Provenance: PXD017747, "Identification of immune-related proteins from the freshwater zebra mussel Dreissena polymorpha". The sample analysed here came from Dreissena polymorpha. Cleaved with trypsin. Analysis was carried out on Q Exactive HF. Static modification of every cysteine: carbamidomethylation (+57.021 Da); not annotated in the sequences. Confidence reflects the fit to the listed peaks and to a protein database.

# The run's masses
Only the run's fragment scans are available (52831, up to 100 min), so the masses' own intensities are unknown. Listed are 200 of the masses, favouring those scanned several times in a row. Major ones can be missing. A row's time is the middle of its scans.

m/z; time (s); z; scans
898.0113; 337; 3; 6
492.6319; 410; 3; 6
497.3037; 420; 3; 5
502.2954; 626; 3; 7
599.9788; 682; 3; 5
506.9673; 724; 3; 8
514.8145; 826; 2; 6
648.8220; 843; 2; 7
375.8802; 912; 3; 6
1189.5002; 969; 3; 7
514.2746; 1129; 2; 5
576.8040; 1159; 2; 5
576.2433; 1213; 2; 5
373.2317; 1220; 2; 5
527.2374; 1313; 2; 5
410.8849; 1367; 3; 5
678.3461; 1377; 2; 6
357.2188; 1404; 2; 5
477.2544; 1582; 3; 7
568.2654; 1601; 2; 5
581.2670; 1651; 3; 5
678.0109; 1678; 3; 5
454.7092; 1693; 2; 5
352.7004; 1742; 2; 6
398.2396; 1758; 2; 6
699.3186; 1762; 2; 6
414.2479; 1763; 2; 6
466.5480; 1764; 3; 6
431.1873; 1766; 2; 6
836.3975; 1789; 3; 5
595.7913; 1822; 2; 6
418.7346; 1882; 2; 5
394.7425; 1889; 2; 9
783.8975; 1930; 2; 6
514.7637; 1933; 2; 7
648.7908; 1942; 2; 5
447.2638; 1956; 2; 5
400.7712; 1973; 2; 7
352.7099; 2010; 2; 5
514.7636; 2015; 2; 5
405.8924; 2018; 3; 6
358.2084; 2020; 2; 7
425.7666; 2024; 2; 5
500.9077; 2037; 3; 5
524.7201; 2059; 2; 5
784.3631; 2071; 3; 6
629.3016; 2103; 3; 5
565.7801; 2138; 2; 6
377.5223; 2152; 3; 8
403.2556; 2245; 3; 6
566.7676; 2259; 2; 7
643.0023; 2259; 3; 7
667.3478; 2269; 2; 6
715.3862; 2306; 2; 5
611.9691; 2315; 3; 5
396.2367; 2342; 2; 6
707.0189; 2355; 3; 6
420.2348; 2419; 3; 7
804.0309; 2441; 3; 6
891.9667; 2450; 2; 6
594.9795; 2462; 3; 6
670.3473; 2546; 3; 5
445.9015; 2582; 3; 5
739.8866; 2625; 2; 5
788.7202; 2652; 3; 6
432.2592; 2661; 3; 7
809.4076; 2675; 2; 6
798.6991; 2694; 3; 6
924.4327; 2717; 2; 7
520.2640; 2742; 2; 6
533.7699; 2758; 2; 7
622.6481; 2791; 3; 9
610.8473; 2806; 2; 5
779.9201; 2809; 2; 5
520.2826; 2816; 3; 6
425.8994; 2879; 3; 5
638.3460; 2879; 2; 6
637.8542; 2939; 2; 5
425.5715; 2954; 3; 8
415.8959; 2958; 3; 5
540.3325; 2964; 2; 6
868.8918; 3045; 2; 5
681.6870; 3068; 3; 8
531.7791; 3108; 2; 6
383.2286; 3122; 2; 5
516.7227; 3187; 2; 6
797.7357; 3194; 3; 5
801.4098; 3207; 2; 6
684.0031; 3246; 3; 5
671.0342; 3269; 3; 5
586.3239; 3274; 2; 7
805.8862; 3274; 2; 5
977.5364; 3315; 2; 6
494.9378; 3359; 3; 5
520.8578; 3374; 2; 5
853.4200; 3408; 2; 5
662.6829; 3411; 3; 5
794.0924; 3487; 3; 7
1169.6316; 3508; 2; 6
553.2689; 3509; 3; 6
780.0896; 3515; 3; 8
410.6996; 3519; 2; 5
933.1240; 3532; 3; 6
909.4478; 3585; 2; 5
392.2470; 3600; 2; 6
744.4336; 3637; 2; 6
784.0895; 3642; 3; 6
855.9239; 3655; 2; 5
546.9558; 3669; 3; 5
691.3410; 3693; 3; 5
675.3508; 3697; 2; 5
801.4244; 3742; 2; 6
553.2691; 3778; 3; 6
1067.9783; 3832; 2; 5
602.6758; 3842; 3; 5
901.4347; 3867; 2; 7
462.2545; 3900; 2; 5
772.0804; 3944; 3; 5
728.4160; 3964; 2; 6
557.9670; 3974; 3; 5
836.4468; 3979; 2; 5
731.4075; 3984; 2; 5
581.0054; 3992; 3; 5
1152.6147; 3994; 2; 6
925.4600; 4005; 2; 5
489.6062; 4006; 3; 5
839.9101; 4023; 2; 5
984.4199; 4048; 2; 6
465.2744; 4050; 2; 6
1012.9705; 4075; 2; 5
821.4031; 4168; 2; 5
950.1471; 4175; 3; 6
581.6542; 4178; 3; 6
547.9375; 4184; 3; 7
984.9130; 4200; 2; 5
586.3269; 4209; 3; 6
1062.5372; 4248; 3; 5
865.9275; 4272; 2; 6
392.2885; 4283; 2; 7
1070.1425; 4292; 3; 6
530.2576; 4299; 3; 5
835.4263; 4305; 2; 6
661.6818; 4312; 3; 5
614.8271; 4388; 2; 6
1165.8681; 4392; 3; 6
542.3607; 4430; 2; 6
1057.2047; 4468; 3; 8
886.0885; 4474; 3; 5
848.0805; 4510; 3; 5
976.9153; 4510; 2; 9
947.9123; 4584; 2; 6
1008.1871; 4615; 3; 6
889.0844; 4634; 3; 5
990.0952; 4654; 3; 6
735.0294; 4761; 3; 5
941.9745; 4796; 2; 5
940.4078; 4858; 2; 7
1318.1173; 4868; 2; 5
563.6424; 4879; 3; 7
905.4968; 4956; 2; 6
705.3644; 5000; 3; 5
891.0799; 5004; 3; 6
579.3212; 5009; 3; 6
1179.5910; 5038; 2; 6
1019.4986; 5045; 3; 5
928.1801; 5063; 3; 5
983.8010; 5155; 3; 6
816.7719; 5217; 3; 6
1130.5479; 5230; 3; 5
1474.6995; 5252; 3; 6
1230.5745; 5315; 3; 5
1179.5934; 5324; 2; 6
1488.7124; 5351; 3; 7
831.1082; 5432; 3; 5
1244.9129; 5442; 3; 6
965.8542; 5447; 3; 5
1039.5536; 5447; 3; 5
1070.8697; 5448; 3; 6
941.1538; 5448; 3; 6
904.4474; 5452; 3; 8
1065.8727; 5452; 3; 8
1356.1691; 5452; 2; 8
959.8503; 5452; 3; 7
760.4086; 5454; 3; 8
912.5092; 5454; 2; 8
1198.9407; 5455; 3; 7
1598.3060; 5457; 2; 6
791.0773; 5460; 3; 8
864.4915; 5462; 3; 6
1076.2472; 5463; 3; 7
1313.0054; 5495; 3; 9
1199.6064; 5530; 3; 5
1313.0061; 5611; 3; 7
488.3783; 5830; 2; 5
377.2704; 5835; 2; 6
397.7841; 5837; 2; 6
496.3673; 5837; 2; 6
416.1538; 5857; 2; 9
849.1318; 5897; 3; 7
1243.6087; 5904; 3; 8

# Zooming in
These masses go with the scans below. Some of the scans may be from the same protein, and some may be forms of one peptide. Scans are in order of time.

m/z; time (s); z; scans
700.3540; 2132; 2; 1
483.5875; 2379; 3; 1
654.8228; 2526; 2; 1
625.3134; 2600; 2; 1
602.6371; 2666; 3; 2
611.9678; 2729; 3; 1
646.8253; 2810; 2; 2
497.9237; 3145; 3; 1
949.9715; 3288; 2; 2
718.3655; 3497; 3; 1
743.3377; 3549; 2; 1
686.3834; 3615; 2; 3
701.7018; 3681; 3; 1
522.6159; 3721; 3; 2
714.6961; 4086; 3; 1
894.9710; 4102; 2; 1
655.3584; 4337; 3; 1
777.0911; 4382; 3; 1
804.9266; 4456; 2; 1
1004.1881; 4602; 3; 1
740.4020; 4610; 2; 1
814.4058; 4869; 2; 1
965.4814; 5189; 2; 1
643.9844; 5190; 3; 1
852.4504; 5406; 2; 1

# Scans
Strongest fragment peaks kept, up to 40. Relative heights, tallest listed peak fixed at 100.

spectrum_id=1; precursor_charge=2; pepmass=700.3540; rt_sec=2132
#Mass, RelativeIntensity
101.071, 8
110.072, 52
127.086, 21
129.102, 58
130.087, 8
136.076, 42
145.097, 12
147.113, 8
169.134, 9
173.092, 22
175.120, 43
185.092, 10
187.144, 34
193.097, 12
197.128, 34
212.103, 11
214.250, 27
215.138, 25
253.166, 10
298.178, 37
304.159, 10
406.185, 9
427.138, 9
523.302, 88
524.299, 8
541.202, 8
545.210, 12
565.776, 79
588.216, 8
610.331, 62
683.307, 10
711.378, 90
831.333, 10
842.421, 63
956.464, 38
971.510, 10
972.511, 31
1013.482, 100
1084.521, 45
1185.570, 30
Best match: LTTAGNMTSPPGPR
Confidence: almost certain
Protein: Cytochrome P450 (DPMN_191085, A0A9D3Y1S4)
Fragment assignments:
* 175.120 = y1
* 523.302 = y5
* 610.331 = y6
* 711.378 = y7
* 842.421 = y8
* 956.464 = y9
* 1013.482 = y10
* 1084.521 = y11
* 1185.570 = y12
* 215.138 = b2
* 197.128 = b2-H2O
* 298.178 = b3-H2O
* 187.144 = a2
* 145.097 = int(TA-CO)
* 173.092 = int(TA)
* 185.092 = int(SP)

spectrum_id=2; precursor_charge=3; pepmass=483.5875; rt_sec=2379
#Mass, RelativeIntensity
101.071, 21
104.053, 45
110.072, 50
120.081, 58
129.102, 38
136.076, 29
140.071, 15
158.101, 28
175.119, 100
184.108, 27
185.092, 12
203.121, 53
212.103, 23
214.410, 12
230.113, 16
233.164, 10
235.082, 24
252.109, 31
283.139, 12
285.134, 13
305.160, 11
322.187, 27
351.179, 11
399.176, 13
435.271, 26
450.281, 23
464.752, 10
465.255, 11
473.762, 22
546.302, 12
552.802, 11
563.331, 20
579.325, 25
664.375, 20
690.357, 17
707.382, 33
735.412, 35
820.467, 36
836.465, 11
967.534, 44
Best match: MVNHFIQEFKR
Confidence: highly likely
Protein: Heat shock protein 70 (DPMN_076441, A0A9D3YM93)
Fragment assignments:
* 175.119 = y1
* 450.281 = y3
* 579.325 = y4
* 707.382 = y5
* 820.467 = y6
* 967.534 = y7
* 552.802 = y8^2
* 690.357 = y5-NH3
* 203.121 = a2
* 252.109 = int(NH)
* 285.134 = int(HF)
* 351.179 = int(VNH)
* 399.176 = int(NHF)
* 101.071 = immonium Q
* 104.053 = immonium M
* 110.072 = immonium H
* 120.081 = immonium F
Apparently also in the isolation window: QTATQLFR (2+), giving b2 230.113, y2 322.187, y3 435.271, y4 563.331, y5 664.375, y6 735.412, y7 836.465

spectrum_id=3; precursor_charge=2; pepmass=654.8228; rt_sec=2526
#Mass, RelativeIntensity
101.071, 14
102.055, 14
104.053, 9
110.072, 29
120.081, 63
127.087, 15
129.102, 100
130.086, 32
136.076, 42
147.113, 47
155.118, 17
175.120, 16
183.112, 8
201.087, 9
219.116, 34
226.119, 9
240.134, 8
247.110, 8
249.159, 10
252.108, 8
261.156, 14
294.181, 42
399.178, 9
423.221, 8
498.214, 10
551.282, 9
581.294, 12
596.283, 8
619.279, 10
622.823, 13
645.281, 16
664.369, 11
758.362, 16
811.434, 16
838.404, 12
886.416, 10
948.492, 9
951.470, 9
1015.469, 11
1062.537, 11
Best match: M(+15.99)VNHFIQEFK
Confidence: almost certain
Protein: Heat shock protein 70 (DPMN_076441, A0A9D3YM93)
Fragment assignments:
* 147.113 = y1
* 294.181 = y2
* 423.221 = y3
* 551.282 = y4
* 664.369 = y5
* 811.434 = y6
* 948.492 = y7
* 1062.537 = y8
* 247.110 = b2
* 498.214 = b4
* 645.281 = b5
* 758.362 = b6
* 886.416 = b7
* 1015.469 = b8
* 129.102 = y1-H2O
* 130.086 = y1-NH3
* 183.112 = b2-CH4SO
* 951.470 = b8-CH4SO
* 219.116 = a2
* 622.823 = precursor-CH4SO^2
* 252.108 = int(NH)
* 399.178 = int(NHF)
* 101.071 = immonium Q
* 102.055 = immonium E
* 104.053 = immonium M
* 110.072 = immonium H
* 120.081 = immonium F

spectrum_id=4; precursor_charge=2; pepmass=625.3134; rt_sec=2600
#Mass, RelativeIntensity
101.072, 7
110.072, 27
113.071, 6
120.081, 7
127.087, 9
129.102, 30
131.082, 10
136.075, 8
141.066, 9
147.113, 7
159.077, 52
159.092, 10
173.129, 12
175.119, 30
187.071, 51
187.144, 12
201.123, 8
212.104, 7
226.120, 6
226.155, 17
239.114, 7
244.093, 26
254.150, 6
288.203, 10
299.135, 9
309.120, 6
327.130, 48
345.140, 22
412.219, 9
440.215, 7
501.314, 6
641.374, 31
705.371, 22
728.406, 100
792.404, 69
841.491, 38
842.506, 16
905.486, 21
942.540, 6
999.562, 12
Best match: DAGTISGM(+15.99)NVLR
Confidence: almost certain
Protein: Heat shock protein 70 (DPMN_076441, A0A9D3YM93)
Fragment assignments:
* 175.119 = y1
* 288.203 = y2
* 501.314 = y4
* 705.371 = y6
* 792.404 = y7
* 905.486 = y8
* 187.071 = b2
* 244.093 = b3
* 345.140 = b4
* 641.374 = y6-CH4SO
* 728.406 = y7-CH4SO
* 841.491 = y8-CH4SO
* 942.540 = y9-CH4SO
* 999.562 = y10-CH4SO
* 327.130 = b4-H2O
* 440.215 = b5-H2O
* 159.077 = a2
* 173.129 = int(IS-CO)
* 201.123 = int(IS)

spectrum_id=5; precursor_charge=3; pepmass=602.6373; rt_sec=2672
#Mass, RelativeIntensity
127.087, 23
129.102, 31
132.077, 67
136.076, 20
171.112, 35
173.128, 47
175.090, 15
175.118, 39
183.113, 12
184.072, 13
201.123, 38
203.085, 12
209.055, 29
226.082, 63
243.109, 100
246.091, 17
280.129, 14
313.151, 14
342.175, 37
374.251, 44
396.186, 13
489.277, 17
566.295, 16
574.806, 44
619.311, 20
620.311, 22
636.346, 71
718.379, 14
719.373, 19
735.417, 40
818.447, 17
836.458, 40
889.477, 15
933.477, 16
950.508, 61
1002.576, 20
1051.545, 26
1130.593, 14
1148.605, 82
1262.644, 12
Best match: NQVAMNPTNTVFDAKR
Confidence: almost certain
Protein: Heat shock protein 70 (DPMN_076441, A0A9D3YM93)
Fragment assignments:
* 175.118 = y1
* 374.251 = y3
* 489.277 = y4
* 636.346 = y5
* 735.417 = y6
* 836.458 = y7
* 950.508 = y8
* 1051.545 = y9
* 1148.605 = y10
* 574.806 = y10^2
* 1262.644 = y11
* 243.109 = b2
* 342.175 = b3
* 619.311 = y5-NH3
* 718.379 = y6-NH3
* 818.447 = y7-H2O
* 933.477 = y8-NH3
* 1130.593 = y10-H2O
* 566.295 = y10-NH3^2
* 226.082 = b2-NH3
* 396.186 = b4-NH3
* 171.112 = int(VA)
* 173.128 = int(TV-CO)
* 175.090 = int(AM-CO)
* 183.113 = int(TV-H2O)
* 201.123 = int(TV)
* 203.085 = int(AM)
* 246.091 = int(MN)
* 313.151 = int(NPT)

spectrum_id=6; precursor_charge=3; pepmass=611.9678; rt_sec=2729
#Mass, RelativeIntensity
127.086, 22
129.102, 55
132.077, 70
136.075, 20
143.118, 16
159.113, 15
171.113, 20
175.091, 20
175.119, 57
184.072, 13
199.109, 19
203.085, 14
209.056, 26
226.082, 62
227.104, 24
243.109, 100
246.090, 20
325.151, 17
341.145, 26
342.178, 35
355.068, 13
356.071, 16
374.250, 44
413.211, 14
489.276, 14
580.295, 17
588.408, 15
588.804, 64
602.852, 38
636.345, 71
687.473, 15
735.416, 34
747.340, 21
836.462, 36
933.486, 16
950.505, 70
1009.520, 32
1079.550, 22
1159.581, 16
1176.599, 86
Compared with scan 5, this peptide measures about 27.99 Da heavier. Shared peaks include scan 5's b3, y1, y3, y4, y5, y6, y7 and y8. Moved by the same mass, divided by the ion's charge: that scan's y9 to 1079.550, y10 to 1176.599, y10^2 to 588.804.
Best match: NQVAMNPT(+27.99)NTVFDAKR
Confidence: highly likely
Protein: Heat shock protein 70 (DPMN_076441, A0A9D3YM93)
Fragment assignments:
* 175.119 = y1
* 374.250 = y3
* 489.276 = y4
* 636.345 = y5
* 735.416 = y6
* 836.462 = y7
* 950.505 = y8
* 1079.550 = y9
* 1176.599 = y10
* 588.804 = y10^2
* 243.109 = b2
* 342.178 = b3
* 413.211 = b4
* 933.486 = y8-NH3
* 1159.581 = y10-NH3
* 580.295 = y10-NH3^2
* 226.082 = b2-NH3
* 325.151 = b3-NH3
* 143.118 = int(VA-CO)
* 171.113 = int(VA)
* 175.091 = int(AM-CO)
* 199.109 = int(PT(+27.99)-CO)
* 203.085 = int(AM)
* 227.104 = int(PT(+27.99))
* 246.090 = int(MN)
* 341.145 = int(NPT(+27.99))

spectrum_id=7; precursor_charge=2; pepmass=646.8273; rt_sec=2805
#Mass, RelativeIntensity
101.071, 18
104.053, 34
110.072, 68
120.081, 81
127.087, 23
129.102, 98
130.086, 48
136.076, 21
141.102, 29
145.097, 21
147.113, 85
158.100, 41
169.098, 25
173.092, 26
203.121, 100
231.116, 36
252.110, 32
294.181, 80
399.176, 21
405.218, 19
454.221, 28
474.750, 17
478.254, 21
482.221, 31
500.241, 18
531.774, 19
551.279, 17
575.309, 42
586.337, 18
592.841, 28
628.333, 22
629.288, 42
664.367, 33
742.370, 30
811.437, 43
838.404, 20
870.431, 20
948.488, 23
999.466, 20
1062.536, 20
Against scan 3, this peptide measures about 15.99 Da lighter. The peaks in common include scan 3's y1, y2, y4, y5, y6, y7 and y8. Shifted by that mass: scan 3's b2 to 231.116, b4 to 482.221, b5 to 629.288, b6 to 742.370, b7 to 870.431.
Best match: MVNHFIQEFK
Confidence: almost certain
Protein: Heat shock protein 70 (DPMN_076441, A0A9D3YM93)
Fragment assignments:
* 147.113 = y1
* 294.181 = y2
* 551.279 = y4
* 664.367 = y5
* 811.437 = y6
* 948.488 = y7
* 474.750 = y7^2
* 1062.536 = y8
* 531.774 = y8^2
* 231.116 = b2
* 482.221 = b4
* 629.288 = b5
* 742.370 = b6
* 870.431 = b7
* 999.466 = b8
* 500.241 = b8^2
* 129.102 = y1-H2O
* 130.086 = y1-NH3
* 405.218 = y3-H2O
* 203.121 = a2
* 454.221 = a4
* 252.110 = int(NH)
* 399.176 = int(NHF)
* 101.071 = immonium Q
* 104.053 = immonium M
* 110.072 = immonium H
* 120.081 = immonium F

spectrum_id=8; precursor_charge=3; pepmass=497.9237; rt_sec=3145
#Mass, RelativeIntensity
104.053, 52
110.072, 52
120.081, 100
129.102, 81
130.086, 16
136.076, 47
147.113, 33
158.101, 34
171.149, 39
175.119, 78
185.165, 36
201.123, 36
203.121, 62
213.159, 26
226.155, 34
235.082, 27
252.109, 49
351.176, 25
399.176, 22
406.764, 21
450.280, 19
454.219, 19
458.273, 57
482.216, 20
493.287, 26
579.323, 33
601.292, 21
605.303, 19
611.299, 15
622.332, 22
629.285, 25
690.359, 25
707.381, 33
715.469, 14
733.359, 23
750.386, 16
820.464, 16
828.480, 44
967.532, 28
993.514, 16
Compared with scan 2, this peptide measures about 43.01 Da heavier. Shared peaks include scan 2's y1. Shifted by that mass: that scan's y3 to 493.287, y4 to 622.332, y5 to 750.386.
Best match: MVNHFIQEFK(+43.01)R
Confidence: highly likely
Protein: Heat shock protein 70 (DPMN_076441, A0A9D3YM93)
Fragment assignments:
* 175.119 = y1
* 493.287 = y3
* 622.332 = y4
* 750.386 = y5
* 482.216 = b4
* 629.285 = b5
* 605.303 = y4-NH3
* 733.359 = y5-NH3
* 993.514 = y7-NH3
* 203.121 = a2
* 454.219 = a4
* 601.292 = a5
* 351.176 = int(VNH)
* 399.176 = int(NHF)
* 104.053 = immonium M
* 110.072 = immonium H
* 120.081 = immonium F

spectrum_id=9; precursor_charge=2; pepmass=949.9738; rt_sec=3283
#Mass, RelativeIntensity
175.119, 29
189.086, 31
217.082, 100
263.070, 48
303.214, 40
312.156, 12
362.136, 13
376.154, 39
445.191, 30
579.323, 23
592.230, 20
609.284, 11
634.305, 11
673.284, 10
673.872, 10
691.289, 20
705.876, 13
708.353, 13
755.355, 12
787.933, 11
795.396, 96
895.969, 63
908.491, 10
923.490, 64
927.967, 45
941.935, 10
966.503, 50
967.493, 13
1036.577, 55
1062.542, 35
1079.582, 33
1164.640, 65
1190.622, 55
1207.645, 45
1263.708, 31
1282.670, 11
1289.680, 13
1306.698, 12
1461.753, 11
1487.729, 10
Best match: no confident match

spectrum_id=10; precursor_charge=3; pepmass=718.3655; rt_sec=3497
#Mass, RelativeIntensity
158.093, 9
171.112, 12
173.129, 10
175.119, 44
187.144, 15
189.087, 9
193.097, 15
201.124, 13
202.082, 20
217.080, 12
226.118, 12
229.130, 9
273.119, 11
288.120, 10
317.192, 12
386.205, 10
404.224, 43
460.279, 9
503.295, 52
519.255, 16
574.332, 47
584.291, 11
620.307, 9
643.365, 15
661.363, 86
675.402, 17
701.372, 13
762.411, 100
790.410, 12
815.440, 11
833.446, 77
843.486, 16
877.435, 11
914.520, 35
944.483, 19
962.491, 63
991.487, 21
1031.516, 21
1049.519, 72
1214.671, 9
Best match: FDKQTVASNLSEATSAVSAAR
Confidence: almost certain
Protein: F-ATPase delta subunit (DPMN_057212, A0A9D4CUV5)
Fragment assignments:
* 175.119 = y1
* 317.192 = y3
* 404.224 = y4
* 503.295 = y5
* 574.332 = y6
* 661.363 = y7
* 762.411 = y8
* 833.446 = y9
* 962.491 = y10
* 1049.519 = y11
* 519.255 = b4
* 620.307 = b5
* 790.410 = b7
* 877.435 = b8
* 991.487 = b9
* 158.093 = y1-NH3
* 229.130 = y2-NH3
* 815.440 = y9-H2O
* 944.483 = y10-H2O
* 1031.516 = y11-H2O
* 701.372 = b6-H2O
* 171.112 = int(VA)
* 173.129 = int(TV-CO)
* 189.087 = int(TS)
* 201.124 = int(TV)
* 202.082 = int(SN)
* 217.080 = int(SE)
* 273.119 = int(ASN)
* 288.120 = int(SEA)
* 386.205 = int(ASNL)

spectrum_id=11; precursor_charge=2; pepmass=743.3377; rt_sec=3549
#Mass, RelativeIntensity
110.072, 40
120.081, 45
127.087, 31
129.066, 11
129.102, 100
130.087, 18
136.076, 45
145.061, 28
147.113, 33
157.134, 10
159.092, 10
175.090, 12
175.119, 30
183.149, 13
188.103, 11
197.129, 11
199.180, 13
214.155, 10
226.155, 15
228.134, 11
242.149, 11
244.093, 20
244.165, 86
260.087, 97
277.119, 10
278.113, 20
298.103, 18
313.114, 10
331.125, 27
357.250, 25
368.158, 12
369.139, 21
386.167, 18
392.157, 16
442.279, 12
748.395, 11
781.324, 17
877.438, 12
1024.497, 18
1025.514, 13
Best match: SGDAMFENYNIPK
Confidence: almost certain
Protein: Cytochrome P450 (DPMN_191085, A0A9D3Y1S4)
Fragment assignments:
* 147.113 = y1
* 244.165 = y2
* 357.250 = y3
* 748.395 = y6
* 877.438 = y7
* 145.061 = b2
* 260.087 = b3
* 331.125 = b4
* 129.102 = y1-H2O
* 130.087 = y1-NH3
* 226.155 = y2-H2O
* 313.114 = b4-H2O
* 228.134 = int(NI)
* 244.093 = int(EN)
* 277.119 = int(FE)
* 278.113 = int(NY)
* 392.157 = int(NYN)
* 120.081 = immonium F
* 136.076 = immonium Y

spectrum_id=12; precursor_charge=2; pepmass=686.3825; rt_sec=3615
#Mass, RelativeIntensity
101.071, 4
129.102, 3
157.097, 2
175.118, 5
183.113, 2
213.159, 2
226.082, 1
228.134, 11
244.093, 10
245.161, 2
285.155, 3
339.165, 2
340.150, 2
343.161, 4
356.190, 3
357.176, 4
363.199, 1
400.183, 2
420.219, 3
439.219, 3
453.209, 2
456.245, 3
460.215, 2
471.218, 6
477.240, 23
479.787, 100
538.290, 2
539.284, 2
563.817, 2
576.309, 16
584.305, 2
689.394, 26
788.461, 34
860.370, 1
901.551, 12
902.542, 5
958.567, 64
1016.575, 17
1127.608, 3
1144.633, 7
Best match: AGVQDIVLVGGSTR
Confidence: almost certain
Protein: Heat shock protein 70 (DPMN_076441, A0A9D3YM93)
Fragment assignments:
* 175.118 = y1
* 363.199 = y3
* 420.219 = y4
* 477.240 = y5
* 576.309 = y6
* 689.394 = y7
* 788.461 = y8
* 901.551 = y9
* 1016.575 = y10
* 1144.633 = y11
* 228.134 = b3
* 356.190 = b4
* 471.218 = b5
* 584.305 = b6
* 460.215 = y5-NH3
* 1127.608 = y11-NH3
* 563.817 = y11-H2O^2
* 339.165 = b4-NH3
* 453.209 = b5-H2O
* 101.071 = a2
* 129.102 = int(GV-CO)
* 157.097 = int(GV)
* 213.159 = int(IV)
* 244.093 = int(QD)
* 285.155 = int(GVQ)
* 343.161 = int(VQD)
* 357.176 = int(QDI)
* 400.183 = int(GVQD)
* 456.245 = int(VQDI)

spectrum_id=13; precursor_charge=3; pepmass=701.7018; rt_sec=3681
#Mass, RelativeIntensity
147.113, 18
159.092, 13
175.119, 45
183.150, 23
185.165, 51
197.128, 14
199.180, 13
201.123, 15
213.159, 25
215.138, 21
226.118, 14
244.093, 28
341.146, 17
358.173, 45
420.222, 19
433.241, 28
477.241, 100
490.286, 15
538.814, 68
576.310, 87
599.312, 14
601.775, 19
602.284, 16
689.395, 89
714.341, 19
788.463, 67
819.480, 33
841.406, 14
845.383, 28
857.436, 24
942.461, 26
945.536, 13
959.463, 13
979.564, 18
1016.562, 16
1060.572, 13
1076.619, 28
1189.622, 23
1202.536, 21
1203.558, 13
Relative to scan 12, this peptide measures about 731.33 Da heavier. The peaks in common include scan 12's y1, y4, y5, y6, y7 and y8. Moved by the same mass: that scan's b3 to 959.463 (b9 here), b5 to 1202.536 (b11 here).
Best match: DAK(+43.01)MDKAGVQDIVLVGGSTR
Confidence: highly likely
Protein: Heat shock protein 70 (DPMN_076441, A0A9D3YM93)
Fragment assignments:
* 175.119 = y1
* 420.222 = y4
* 477.241 = y5
* 576.310 = y6
* 689.395 = y7
* 788.463 = y8
* 358.173 = b3
* 959.463 = b9
* 1202.536 = b11
* 601.775 = b11^2
* 341.146 = b3-NH3
* 185.165 = int(IV-CO)
* 213.159 = int(IV)
* 244.093 = int(QD)

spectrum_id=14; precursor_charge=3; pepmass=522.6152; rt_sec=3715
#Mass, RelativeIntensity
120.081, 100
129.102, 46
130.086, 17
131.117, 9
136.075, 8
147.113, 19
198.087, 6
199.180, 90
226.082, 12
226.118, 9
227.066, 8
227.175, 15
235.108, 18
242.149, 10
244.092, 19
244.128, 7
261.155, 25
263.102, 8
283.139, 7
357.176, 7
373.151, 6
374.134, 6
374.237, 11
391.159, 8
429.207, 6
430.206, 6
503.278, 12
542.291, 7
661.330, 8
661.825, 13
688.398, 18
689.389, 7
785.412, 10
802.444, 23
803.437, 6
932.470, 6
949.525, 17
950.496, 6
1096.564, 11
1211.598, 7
Best match: LLQDFFNGKELNK
Confidence: almost certain
Protein: Heat shock protein 70 (DPMN_076441, A0A9D3YM93)
Fragment assignments:
* 147.113 = y1
* 261.155 = y2
* 374.237 = y3
* 503.278 = y4
* 688.398 = y6
* 802.444 = y7
* 949.525 = y8
* 1096.564 = y9
* 1211.598 = y10
* 227.175 = b2
* 129.102 = y1-H2O
* 130.086 = y1-NH3
* 244.128 = y2-NH3
* 785.412 = y7-NH3
* 932.470 = y8-NH3
* 661.330 = y11-H2O^2
* 661.825 = y11-NH3^2
* 199.180 = a2
* 235.108 = int(DF-CO)
* 242.149 = int(LQ)
* 244.092 = int(QD)
* 263.102 = int(DF)
* 357.176 = int(LQD)
* 391.159 = int(QDF)
* 429.207 = int(NGKE)
* 120.081 = immonium F

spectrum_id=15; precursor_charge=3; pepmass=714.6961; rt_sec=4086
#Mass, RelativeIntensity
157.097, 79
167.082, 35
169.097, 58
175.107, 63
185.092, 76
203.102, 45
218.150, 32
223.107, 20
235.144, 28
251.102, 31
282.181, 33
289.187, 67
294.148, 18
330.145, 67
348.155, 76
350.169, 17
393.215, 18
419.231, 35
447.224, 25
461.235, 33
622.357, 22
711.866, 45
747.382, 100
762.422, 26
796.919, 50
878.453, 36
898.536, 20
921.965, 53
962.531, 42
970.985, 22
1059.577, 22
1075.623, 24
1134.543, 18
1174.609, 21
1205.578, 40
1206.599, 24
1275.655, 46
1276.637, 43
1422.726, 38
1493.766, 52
Best match: TTPSYVAFTDTERLVGDAAK
Confidence: about even
Protein: Heat shock protein 70 (DPMN_076441, A0A9D3YM93), if the peptide is right
Fragment assignments:
* 218.150 = y2
* 289.187 = y3
* 461.235 = y5
* 1059.577 = y10
* 1174.609 = y11
* 1275.655 = y12
* 1422.726 = y13
* 711.866 = y13^2
* 1493.766 = y14
* 747.382 = y14^2
* 796.919 = y15^2
* 878.453 = y16^2
* 921.965 = y17^2
* 203.102 = b2
* 185.092 = b2-H2O
* 175.107 = a2
* 157.097 = int(VG)
* 223.107 = int(SY-CO)
* 251.102 = int(SY)
* 330.145 = int(PSY-H2O)
* 348.155 = int(PSY)
* 350.169 = int(SYV)
* 419.231 = int(VAFT)
* 447.224 = int(PSYV)
Apparently also in the isolation window: LAPALSLGNVVVM(+15.99)K (2+), giving b3 282.181, y2 294.148, y3 393.215, y7 762.422, y9 962.531, y10 1075.623

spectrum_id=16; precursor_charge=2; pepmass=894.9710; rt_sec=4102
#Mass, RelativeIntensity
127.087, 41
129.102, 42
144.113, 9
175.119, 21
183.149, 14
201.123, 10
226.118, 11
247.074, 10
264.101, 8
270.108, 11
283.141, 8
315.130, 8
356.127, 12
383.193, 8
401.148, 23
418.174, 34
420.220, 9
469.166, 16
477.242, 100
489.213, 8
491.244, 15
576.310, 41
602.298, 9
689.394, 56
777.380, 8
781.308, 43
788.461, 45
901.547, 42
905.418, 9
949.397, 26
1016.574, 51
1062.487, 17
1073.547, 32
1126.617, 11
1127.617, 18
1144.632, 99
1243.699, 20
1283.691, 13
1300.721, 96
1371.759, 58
Relative to scan 13, the neutral mass is about 314.16 Da lighter. Shared peaks include that scan's y1, y4, y5, y6, y7 and y8.
Best match: MDK(+43.01)AGVQDIVLVGGSTR
Confidence: highly likely
Protein: Heat shock protein 70 (DPMN_076441, A0A9D3YM93)
Fragment assignments:
* 175.119 = y1
* 420.220 = y4
* 477.242 = y5
* 576.310 = y6
* 689.394 = y7
* 788.461 = y8
* 901.547 = y9
* 1016.574 = y10
* 1144.632 = y11
* 1243.699 = y12
* 1300.721 = y13
* 1371.759 = y14
* 247.074 = b2
* 418.174 = b3
* 489.213 = b4
* 1126.617 = y11-H2O
* 1283.691 = y13-NH3
* 401.148 = b3-NH3

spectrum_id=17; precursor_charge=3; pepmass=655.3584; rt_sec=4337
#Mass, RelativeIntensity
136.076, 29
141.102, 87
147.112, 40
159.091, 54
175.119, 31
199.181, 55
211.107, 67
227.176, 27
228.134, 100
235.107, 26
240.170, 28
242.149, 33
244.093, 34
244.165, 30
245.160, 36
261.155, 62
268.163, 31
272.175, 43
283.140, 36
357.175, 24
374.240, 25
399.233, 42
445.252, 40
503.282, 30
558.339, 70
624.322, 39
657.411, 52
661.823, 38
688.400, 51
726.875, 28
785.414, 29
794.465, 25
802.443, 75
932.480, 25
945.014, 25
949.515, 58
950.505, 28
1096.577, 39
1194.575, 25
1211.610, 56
Relative to scan 14, this peptide measures about 398.23 Da heavier. Recurring here: that scan's y2, y3, y4, y6, y7, y8, y9 and y10.
Best match: VQK(+43.01)LLQDFFNGKELNK
Confidence: highly likely
Protein: Heat shock protein 70 (DPMN_076441, A0A9D3YM93)
Fragment assignments:
* 147.112 = y1
* 261.155 = y2
* 374.240 = y3
* 503.282 = y4
* 688.400 = y6
* 802.443 = y7
* 949.515 = y8
* 1096.577 = y9
* 1211.610 = y10
* 726.875 = y12^2
* 228.134 = b2
* 399.233 = b3
* 785.414 = y7-NH3
* 932.480 = y8-NH3
* 1194.575 = y10-NH3
* 661.823 = y11-NH3^2
* 211.107 = b2-NH3
* 199.181 = int(LL-CO)
* 227.176 = int(LL)
* 242.149 = int(LQ)
* 244.093 = int(QD)
* 357.175 = int(LQD)

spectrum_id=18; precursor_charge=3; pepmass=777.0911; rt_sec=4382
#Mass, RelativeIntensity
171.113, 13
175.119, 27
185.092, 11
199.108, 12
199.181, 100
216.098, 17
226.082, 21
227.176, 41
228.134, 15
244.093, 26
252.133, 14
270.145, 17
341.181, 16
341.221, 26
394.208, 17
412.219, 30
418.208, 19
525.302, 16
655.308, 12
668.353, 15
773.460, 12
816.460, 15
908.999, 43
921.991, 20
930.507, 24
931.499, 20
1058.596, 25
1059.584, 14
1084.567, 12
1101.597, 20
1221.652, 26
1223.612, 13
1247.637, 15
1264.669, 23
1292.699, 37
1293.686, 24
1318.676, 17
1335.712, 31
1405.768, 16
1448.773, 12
Best match: IINEPTAAAIAYGLDKK(+43.01)VGGER
Confidence: about even
Could also be: IINEPTAAAIAYGLDK(+43.01)KVGGER [about even]
Protein: Heat shock protein 70 (DPMN_076441, A0A9D3YM93)
Fragment assignments, taking the likeliest candidate:
* 175.119 = y1
* 418.208 = y4
* 816.460 = y7
* 931.499 = y8
* 1101.597 = y10
* 1264.669 = y11
* 1335.712 = y12
* 1448.773 = y13
* 930.507 = y18^2
* 227.176 = b2
* 341.221 = b3
* 668.353 = b6
* 1084.567 = y10-NH3
* 1247.637 = y11-NH3
* 1318.676 = y12-NH3
* 921.991 = y18-NH3^2
* 199.181 = a2
* 171.113 = int(GL)
* 199.108 = int(PT)
* 216.098 = int(NE-CO)
* 226.082 = int(NE-H2O)
* 228.134 = int(IN)
* 244.093 = int(NE)
* 252.133 = int(PTA-H2O)
* 270.145 = int(PTA)
* 341.181 = int(PTAA)
* 412.219 = int(PTAAA)
* 525.302 = int(PTAAAI)

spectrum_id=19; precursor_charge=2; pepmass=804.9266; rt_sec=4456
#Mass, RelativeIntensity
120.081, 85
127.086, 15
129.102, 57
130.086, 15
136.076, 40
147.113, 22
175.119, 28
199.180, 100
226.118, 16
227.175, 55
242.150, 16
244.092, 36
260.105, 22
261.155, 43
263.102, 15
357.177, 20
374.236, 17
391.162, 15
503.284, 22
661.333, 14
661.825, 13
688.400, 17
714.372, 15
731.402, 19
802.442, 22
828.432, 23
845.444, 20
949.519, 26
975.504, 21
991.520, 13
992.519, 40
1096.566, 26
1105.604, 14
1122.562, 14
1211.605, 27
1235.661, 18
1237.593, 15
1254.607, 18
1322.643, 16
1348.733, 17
Compared with scan 14, this peptide measures about 43.01 Da heavier. The peaks in common include scan 14's b2, y1, y2, y3 and y4. Moved by the same mass: scan 14's y6 to 731.402, y7 to 845.444, y8 to 992.519, y10 to 1254.607.
Best match: LLQDFFNGK(+43.01)ELNK
Confidence: highly likely
Protein: Heat shock protein 70 (DPMN_076441, A0A9D3YM93)
Fragment assignments:
* 147.113 = y1
* 261.155 = y2
* 374.236 = y3
* 503.284 = y4
* 731.402 = y6
* 845.444 = y7
* 992.519 = y8
* 1254.607 = y10
* 227.175 = b2
* 129.102 = y1-H2O
* 130.086 = y1-NH3
* 714.372 = y6-NH3
* 828.432 = y7-NH3
* 975.504 = y8-NH3
* 1122.562 = y9-NH3
* 1237.593 = y10-NH3
* 199.180 = a2
* 242.150 = int(LQ)
* 244.092 = int(QD)
* 263.102 = int(DF)
* 357.177 = int(LQD)
* 391.162 = int(QDF)
* 120.081 = immonium F

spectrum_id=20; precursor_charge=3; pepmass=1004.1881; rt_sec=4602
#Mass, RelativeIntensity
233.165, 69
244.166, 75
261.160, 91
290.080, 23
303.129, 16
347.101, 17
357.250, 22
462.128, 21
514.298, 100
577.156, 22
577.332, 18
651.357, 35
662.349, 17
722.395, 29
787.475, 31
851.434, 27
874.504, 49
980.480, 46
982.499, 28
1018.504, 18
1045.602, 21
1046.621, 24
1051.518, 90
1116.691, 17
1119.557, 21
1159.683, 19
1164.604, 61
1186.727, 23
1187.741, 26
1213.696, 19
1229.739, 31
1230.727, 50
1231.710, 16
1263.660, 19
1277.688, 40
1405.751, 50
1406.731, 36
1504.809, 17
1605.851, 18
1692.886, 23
Best match: IFVSSGAITVNNDSTVQLLAEEAHPLER
Confidence: almost certain
Protein: F-ATPase delta subunit (DPMN_057212, A0A9D4CUV5)
Fragment assignments:
* 514.298 = y4
* 651.357 = y5
* 722.395 = y6
* 851.434 = y7
* 980.480 = y8
* 1051.518 = y9
* 1164.604 = y10
* 1277.688 = y11
* 1405.751 = y12
* 1504.809 = y13
* 1605.851 = y14
* 1692.886 = y15
* 1018.504 = y18^2
* 261.160 = b2
* 662.349 = b7
* 233.165 = a2
* 303.129 = int(SSGA)

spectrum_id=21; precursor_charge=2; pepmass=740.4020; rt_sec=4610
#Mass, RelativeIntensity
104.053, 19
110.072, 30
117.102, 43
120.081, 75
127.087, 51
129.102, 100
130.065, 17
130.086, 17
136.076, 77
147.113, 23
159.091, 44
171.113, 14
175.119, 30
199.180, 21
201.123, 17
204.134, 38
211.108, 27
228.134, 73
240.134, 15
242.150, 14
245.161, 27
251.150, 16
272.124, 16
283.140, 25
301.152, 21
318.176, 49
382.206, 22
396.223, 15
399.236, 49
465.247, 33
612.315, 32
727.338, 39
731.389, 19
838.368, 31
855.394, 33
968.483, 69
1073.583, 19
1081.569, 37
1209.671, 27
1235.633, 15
Compared with scan 17, the neutral mass is about 484.26 Da lighter. Shared peaks include scan 17's b2, b3 and y1. Shifted by that mass: that scan's y6 to 204.134 (y2 here), y7 to 318.176 (y3 here), y8 to 465.247 (y4 here), y9 to 612.315 (y5 here), y10 to 727.338 (y6 here).
Best match: VQK(+43.01)LLQDFFNGK
Confidence: highly likely
Protein: Heat shock protein 70 (DPMN_076441, A0A9D3YM93)
Fragment assignments:
* 147.113 = y1
* 204.134 = y2
* 318.176 = y3
* 465.247 = y4
* 612.315 = y5
* 727.338 = y6
* 855.394 = y7
* 968.483 = y8
* 1081.569 = y9
* 228.134 = b2
* 399.236 = b3
* 129.102 = y1-H2O
* 130.086 = y1-NH3
* 301.152 = y3-NH3
* 838.368 = y7-NH3
* 1235.633 = y10-NH3
* 211.108 = b2-NH3
* 382.206 = b3-NH3
* 731.389 = precursor-H2O^2
* 242.150 = int(LQ)
* 120.081 = immonium F

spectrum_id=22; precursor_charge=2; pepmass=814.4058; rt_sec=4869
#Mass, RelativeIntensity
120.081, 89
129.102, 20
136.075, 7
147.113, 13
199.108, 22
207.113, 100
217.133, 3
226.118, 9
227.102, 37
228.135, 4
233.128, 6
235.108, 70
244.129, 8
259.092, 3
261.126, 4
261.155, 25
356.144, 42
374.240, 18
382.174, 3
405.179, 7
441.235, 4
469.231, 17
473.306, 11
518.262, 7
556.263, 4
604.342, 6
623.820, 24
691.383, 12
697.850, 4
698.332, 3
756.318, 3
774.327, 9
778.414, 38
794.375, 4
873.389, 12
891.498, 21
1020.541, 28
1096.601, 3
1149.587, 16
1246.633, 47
Best match: SFFPEEISSMVLNK
Confidence: almost certain
Protein: Heat shock protein 70 (DPMN_076441, A0A9D3YM93)
Fragment assignments:
* 147.113 = y1
* 261.155 = y2
* 374.240 = y3
* 473.306 = y4
* 604.342 = y5
* 691.383 = y6
* 778.414 = y7
* 891.498 = y8
* 1020.541 = y9
* 1149.587 = y10
* 1246.633 = y11
* 623.820 = y11^2
* 235.108 = b2
* 382.174 = b3
* 129.102 = y1-H2O
* 244.129 = y2-NH3
* 207.113 = a2
* 199.108 = int(PE-CO)
* 227.102 = int(PE)
* 228.135 = int(LN)
* 259.092 = int(EE)
* 356.144 = int(PEE)
* 405.179 = int(SSMV)
* 469.231 = int(PEEI)
* 556.263 = int(PEEIS)
* 120.081 = immonium F

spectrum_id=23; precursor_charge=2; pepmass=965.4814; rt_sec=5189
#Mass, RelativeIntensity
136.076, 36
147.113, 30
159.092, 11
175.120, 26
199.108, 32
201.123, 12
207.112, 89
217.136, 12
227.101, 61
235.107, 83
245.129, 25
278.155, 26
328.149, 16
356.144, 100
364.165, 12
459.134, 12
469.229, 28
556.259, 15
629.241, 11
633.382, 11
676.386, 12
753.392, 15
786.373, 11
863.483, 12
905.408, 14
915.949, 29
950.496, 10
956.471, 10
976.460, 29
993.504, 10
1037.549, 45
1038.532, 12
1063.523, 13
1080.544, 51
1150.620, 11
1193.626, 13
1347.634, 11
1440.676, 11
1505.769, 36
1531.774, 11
Best match: unassigned

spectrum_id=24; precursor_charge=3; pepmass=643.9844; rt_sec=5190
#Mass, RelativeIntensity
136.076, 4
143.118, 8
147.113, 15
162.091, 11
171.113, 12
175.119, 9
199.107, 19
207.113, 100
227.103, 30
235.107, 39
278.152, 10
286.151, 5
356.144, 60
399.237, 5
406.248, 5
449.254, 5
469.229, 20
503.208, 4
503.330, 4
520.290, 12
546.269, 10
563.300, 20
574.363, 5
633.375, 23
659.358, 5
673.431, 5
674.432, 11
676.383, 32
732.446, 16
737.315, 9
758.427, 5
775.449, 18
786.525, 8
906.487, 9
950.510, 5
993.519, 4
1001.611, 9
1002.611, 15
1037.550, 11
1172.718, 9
Against scan 22, the neutral mass is about 302.13 Da heavier. Recurring here: that scan's b2 and y1. Shifted by that mass: scan 22's y2 to 563.300 (y4 here), y3 to 676.383 (y5 here), y4 to 775.449 (y6 here), y5 to 906.487 (y7 here), y6 to 993.519 (y8 here).
Best match: SFFPEEISSMVLNK(+43.01)MK
Confidence: highly likely
Protein: Heat shock protein 70 (DPMN_076441, A0A9D3YM93)
Fragment assignments:
* 147.113 = y1
* 278.152 = y2
* 449.254 = y3
* 563.300 = y4
* 676.383 = y5
* 775.449 = y6
* 906.487 = y7
* 993.519 = y8
* 235.107 = b2
* 737.315 = b6
* 546.269 = y4-NH3
* 659.358 = y5-NH3
* 758.427 = y6-NH3
* 207.113 = a2
* 199.107 = int(PE-CO)
* 227.103 = int(PE)
* 286.151 = int(NK(+43.01))
* 356.144 = int(PEE)
* 399.237 = int(LNK(+43.01))
* 469.229 = int(PEEI)

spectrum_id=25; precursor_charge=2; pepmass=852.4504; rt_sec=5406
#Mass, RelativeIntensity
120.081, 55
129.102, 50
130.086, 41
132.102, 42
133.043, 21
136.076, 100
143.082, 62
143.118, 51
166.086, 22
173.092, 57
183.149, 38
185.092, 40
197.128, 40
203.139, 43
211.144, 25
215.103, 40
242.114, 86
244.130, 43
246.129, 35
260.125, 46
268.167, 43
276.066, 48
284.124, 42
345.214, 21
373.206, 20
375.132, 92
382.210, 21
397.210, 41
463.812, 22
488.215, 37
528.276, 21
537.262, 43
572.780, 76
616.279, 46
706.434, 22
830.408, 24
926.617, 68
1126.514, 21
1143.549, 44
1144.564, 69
Best match: VDCLQTLQNALTAAAL via the M+2 peak
Confidence: almost certain
Protein: F-ATPase delta subunit (DPMN_057212, A0A9D4CUV5)
Fragment assignments:
* 132.102 = y1
* 203.139 = y2
* 345.214 = y4
* 215.103 = b2
* 375.132 = b3
* 488.215 = b4
* 616.279 = b5
* 830.408 = b7
* 1143.549 = b10
* 1126.514 = b10-NH3
* 244.130 = int(TAA)
* 133.043 = immonium C(cam)

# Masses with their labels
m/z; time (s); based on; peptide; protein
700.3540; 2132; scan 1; LTTAGNMTSPPGPR; Cytochrome P450 (A0A9D3Y1S4)
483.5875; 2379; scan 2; MVNHFIQEFKR; Heat shock protein 70 (A0A9D3YM93)
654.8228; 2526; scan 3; M(+15.99)VNHFIQEFK; Heat shock protein 70 (A0A9D3YM93)
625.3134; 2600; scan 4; DAGTISGM(+15.99)NVLR; Heat shock protein 70 (A0A9D3YM93)
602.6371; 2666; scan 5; NQVAMNPTNTVFDAKR; Heat shock protein 70 (A0A9D3YM93)
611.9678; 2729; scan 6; NQVAMNPT(+27.99)NTVFDAKR; Heat shock protein 70 (A0A9D3YM93)
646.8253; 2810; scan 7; MVNHFIQEFK; Heat shock protein 70 (A0A9D3YM93)
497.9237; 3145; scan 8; MVNHFIQEFK(+43.01)R; Heat shock protein 70 (A0A9D3YM93)
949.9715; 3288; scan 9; unknown; -
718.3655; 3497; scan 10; FDKQTVASNLSEATSAVSAAR; F-ATPase delta subunit (A0A9D4CUV5)
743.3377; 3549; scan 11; SGDAMFENYNIPK; Cytochrome P450 (A0A9D3Y1S4)
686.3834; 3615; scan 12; AGVQDIVLVGGSTR; Heat shock protein 70 (A0A9D3YM93)
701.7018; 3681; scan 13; DAK(+43.01)MDKAGVQDIVLVGGSTR; Heat shock protein 70 (A0A9D3YM93)
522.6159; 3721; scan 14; LLQDFFNGKELNK; Heat shock protein 70 (A0A9D3YM93)
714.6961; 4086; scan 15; TTPSYVAFTDTERLVGDAAK (uncertain); Heat shock protein 70 (A0A9D3YM93), if the peptide is right
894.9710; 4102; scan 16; MDK(+43.01)AGVQDIVLVGGSTR; Heat shock protein 70 (A0A9D3YM93)
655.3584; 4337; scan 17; VQK(+43.01)LLQDFFNGKELNK; Heat shock protein 70 (A0A9D3YM93)
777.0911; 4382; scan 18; IINEPTAAAIAYGLDKK(+43.01)VGGER (site uncertain); Heat shock protein 70 (A0A9D3YM93)
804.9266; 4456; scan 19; LLQDFFNGK(+43.01)ELNK; Heat shock protein 70 (A0A9D3YM93)
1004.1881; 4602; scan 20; IFVSSGAITVNNDSTVQLLAEEAHPLER; F-ATPase delta subunit (A0A9D4CUV5)
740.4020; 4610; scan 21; VQK(+43.01)LLQDFFNGK; Heat shock protein 70 (A0A9D3YM93)
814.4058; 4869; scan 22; SFFPEEISSMVLNK; Heat shock protein 70 (A0A9D3YM93)
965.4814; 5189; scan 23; unknown; -
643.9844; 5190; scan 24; SFFPEEISSMVLNK(+43.01)MK; Heat shock protein 70 (A0A9D3YM93)
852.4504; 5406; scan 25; VDCLQTLQNALTAAAL via the M+2 peak; F-ATPase delta subunit (A0A9D4CUV5)

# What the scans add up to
- Scans 1 and 11: 2 peptides of Cytochrome P450 (DPMN_191085, A0A9D3Y1S4). These scans cover residues 38-51 and 386-398 of its 512 residues.
- Scans 2, 3, 4, 5, 6, 7, 8, 12, 13, 14, 16, 17, 18, 19, 21, 22 and 24: 13 peptides of Heat shock protein 70 (DPMN_076441, A0A9D3YM93). These scans cover residues 57-72, 113-128, 160-193, 237-247, 323-342 and 346-361 of its 445 residues. Scan 15 may belong here too.
- Scans 10, 20 and 25: 3 peptides of F-ATPase delta subunit (DPMN_057212, A0A9D4CUV5). These scans cover residues 98-146 and 158-173 of its 173 residues.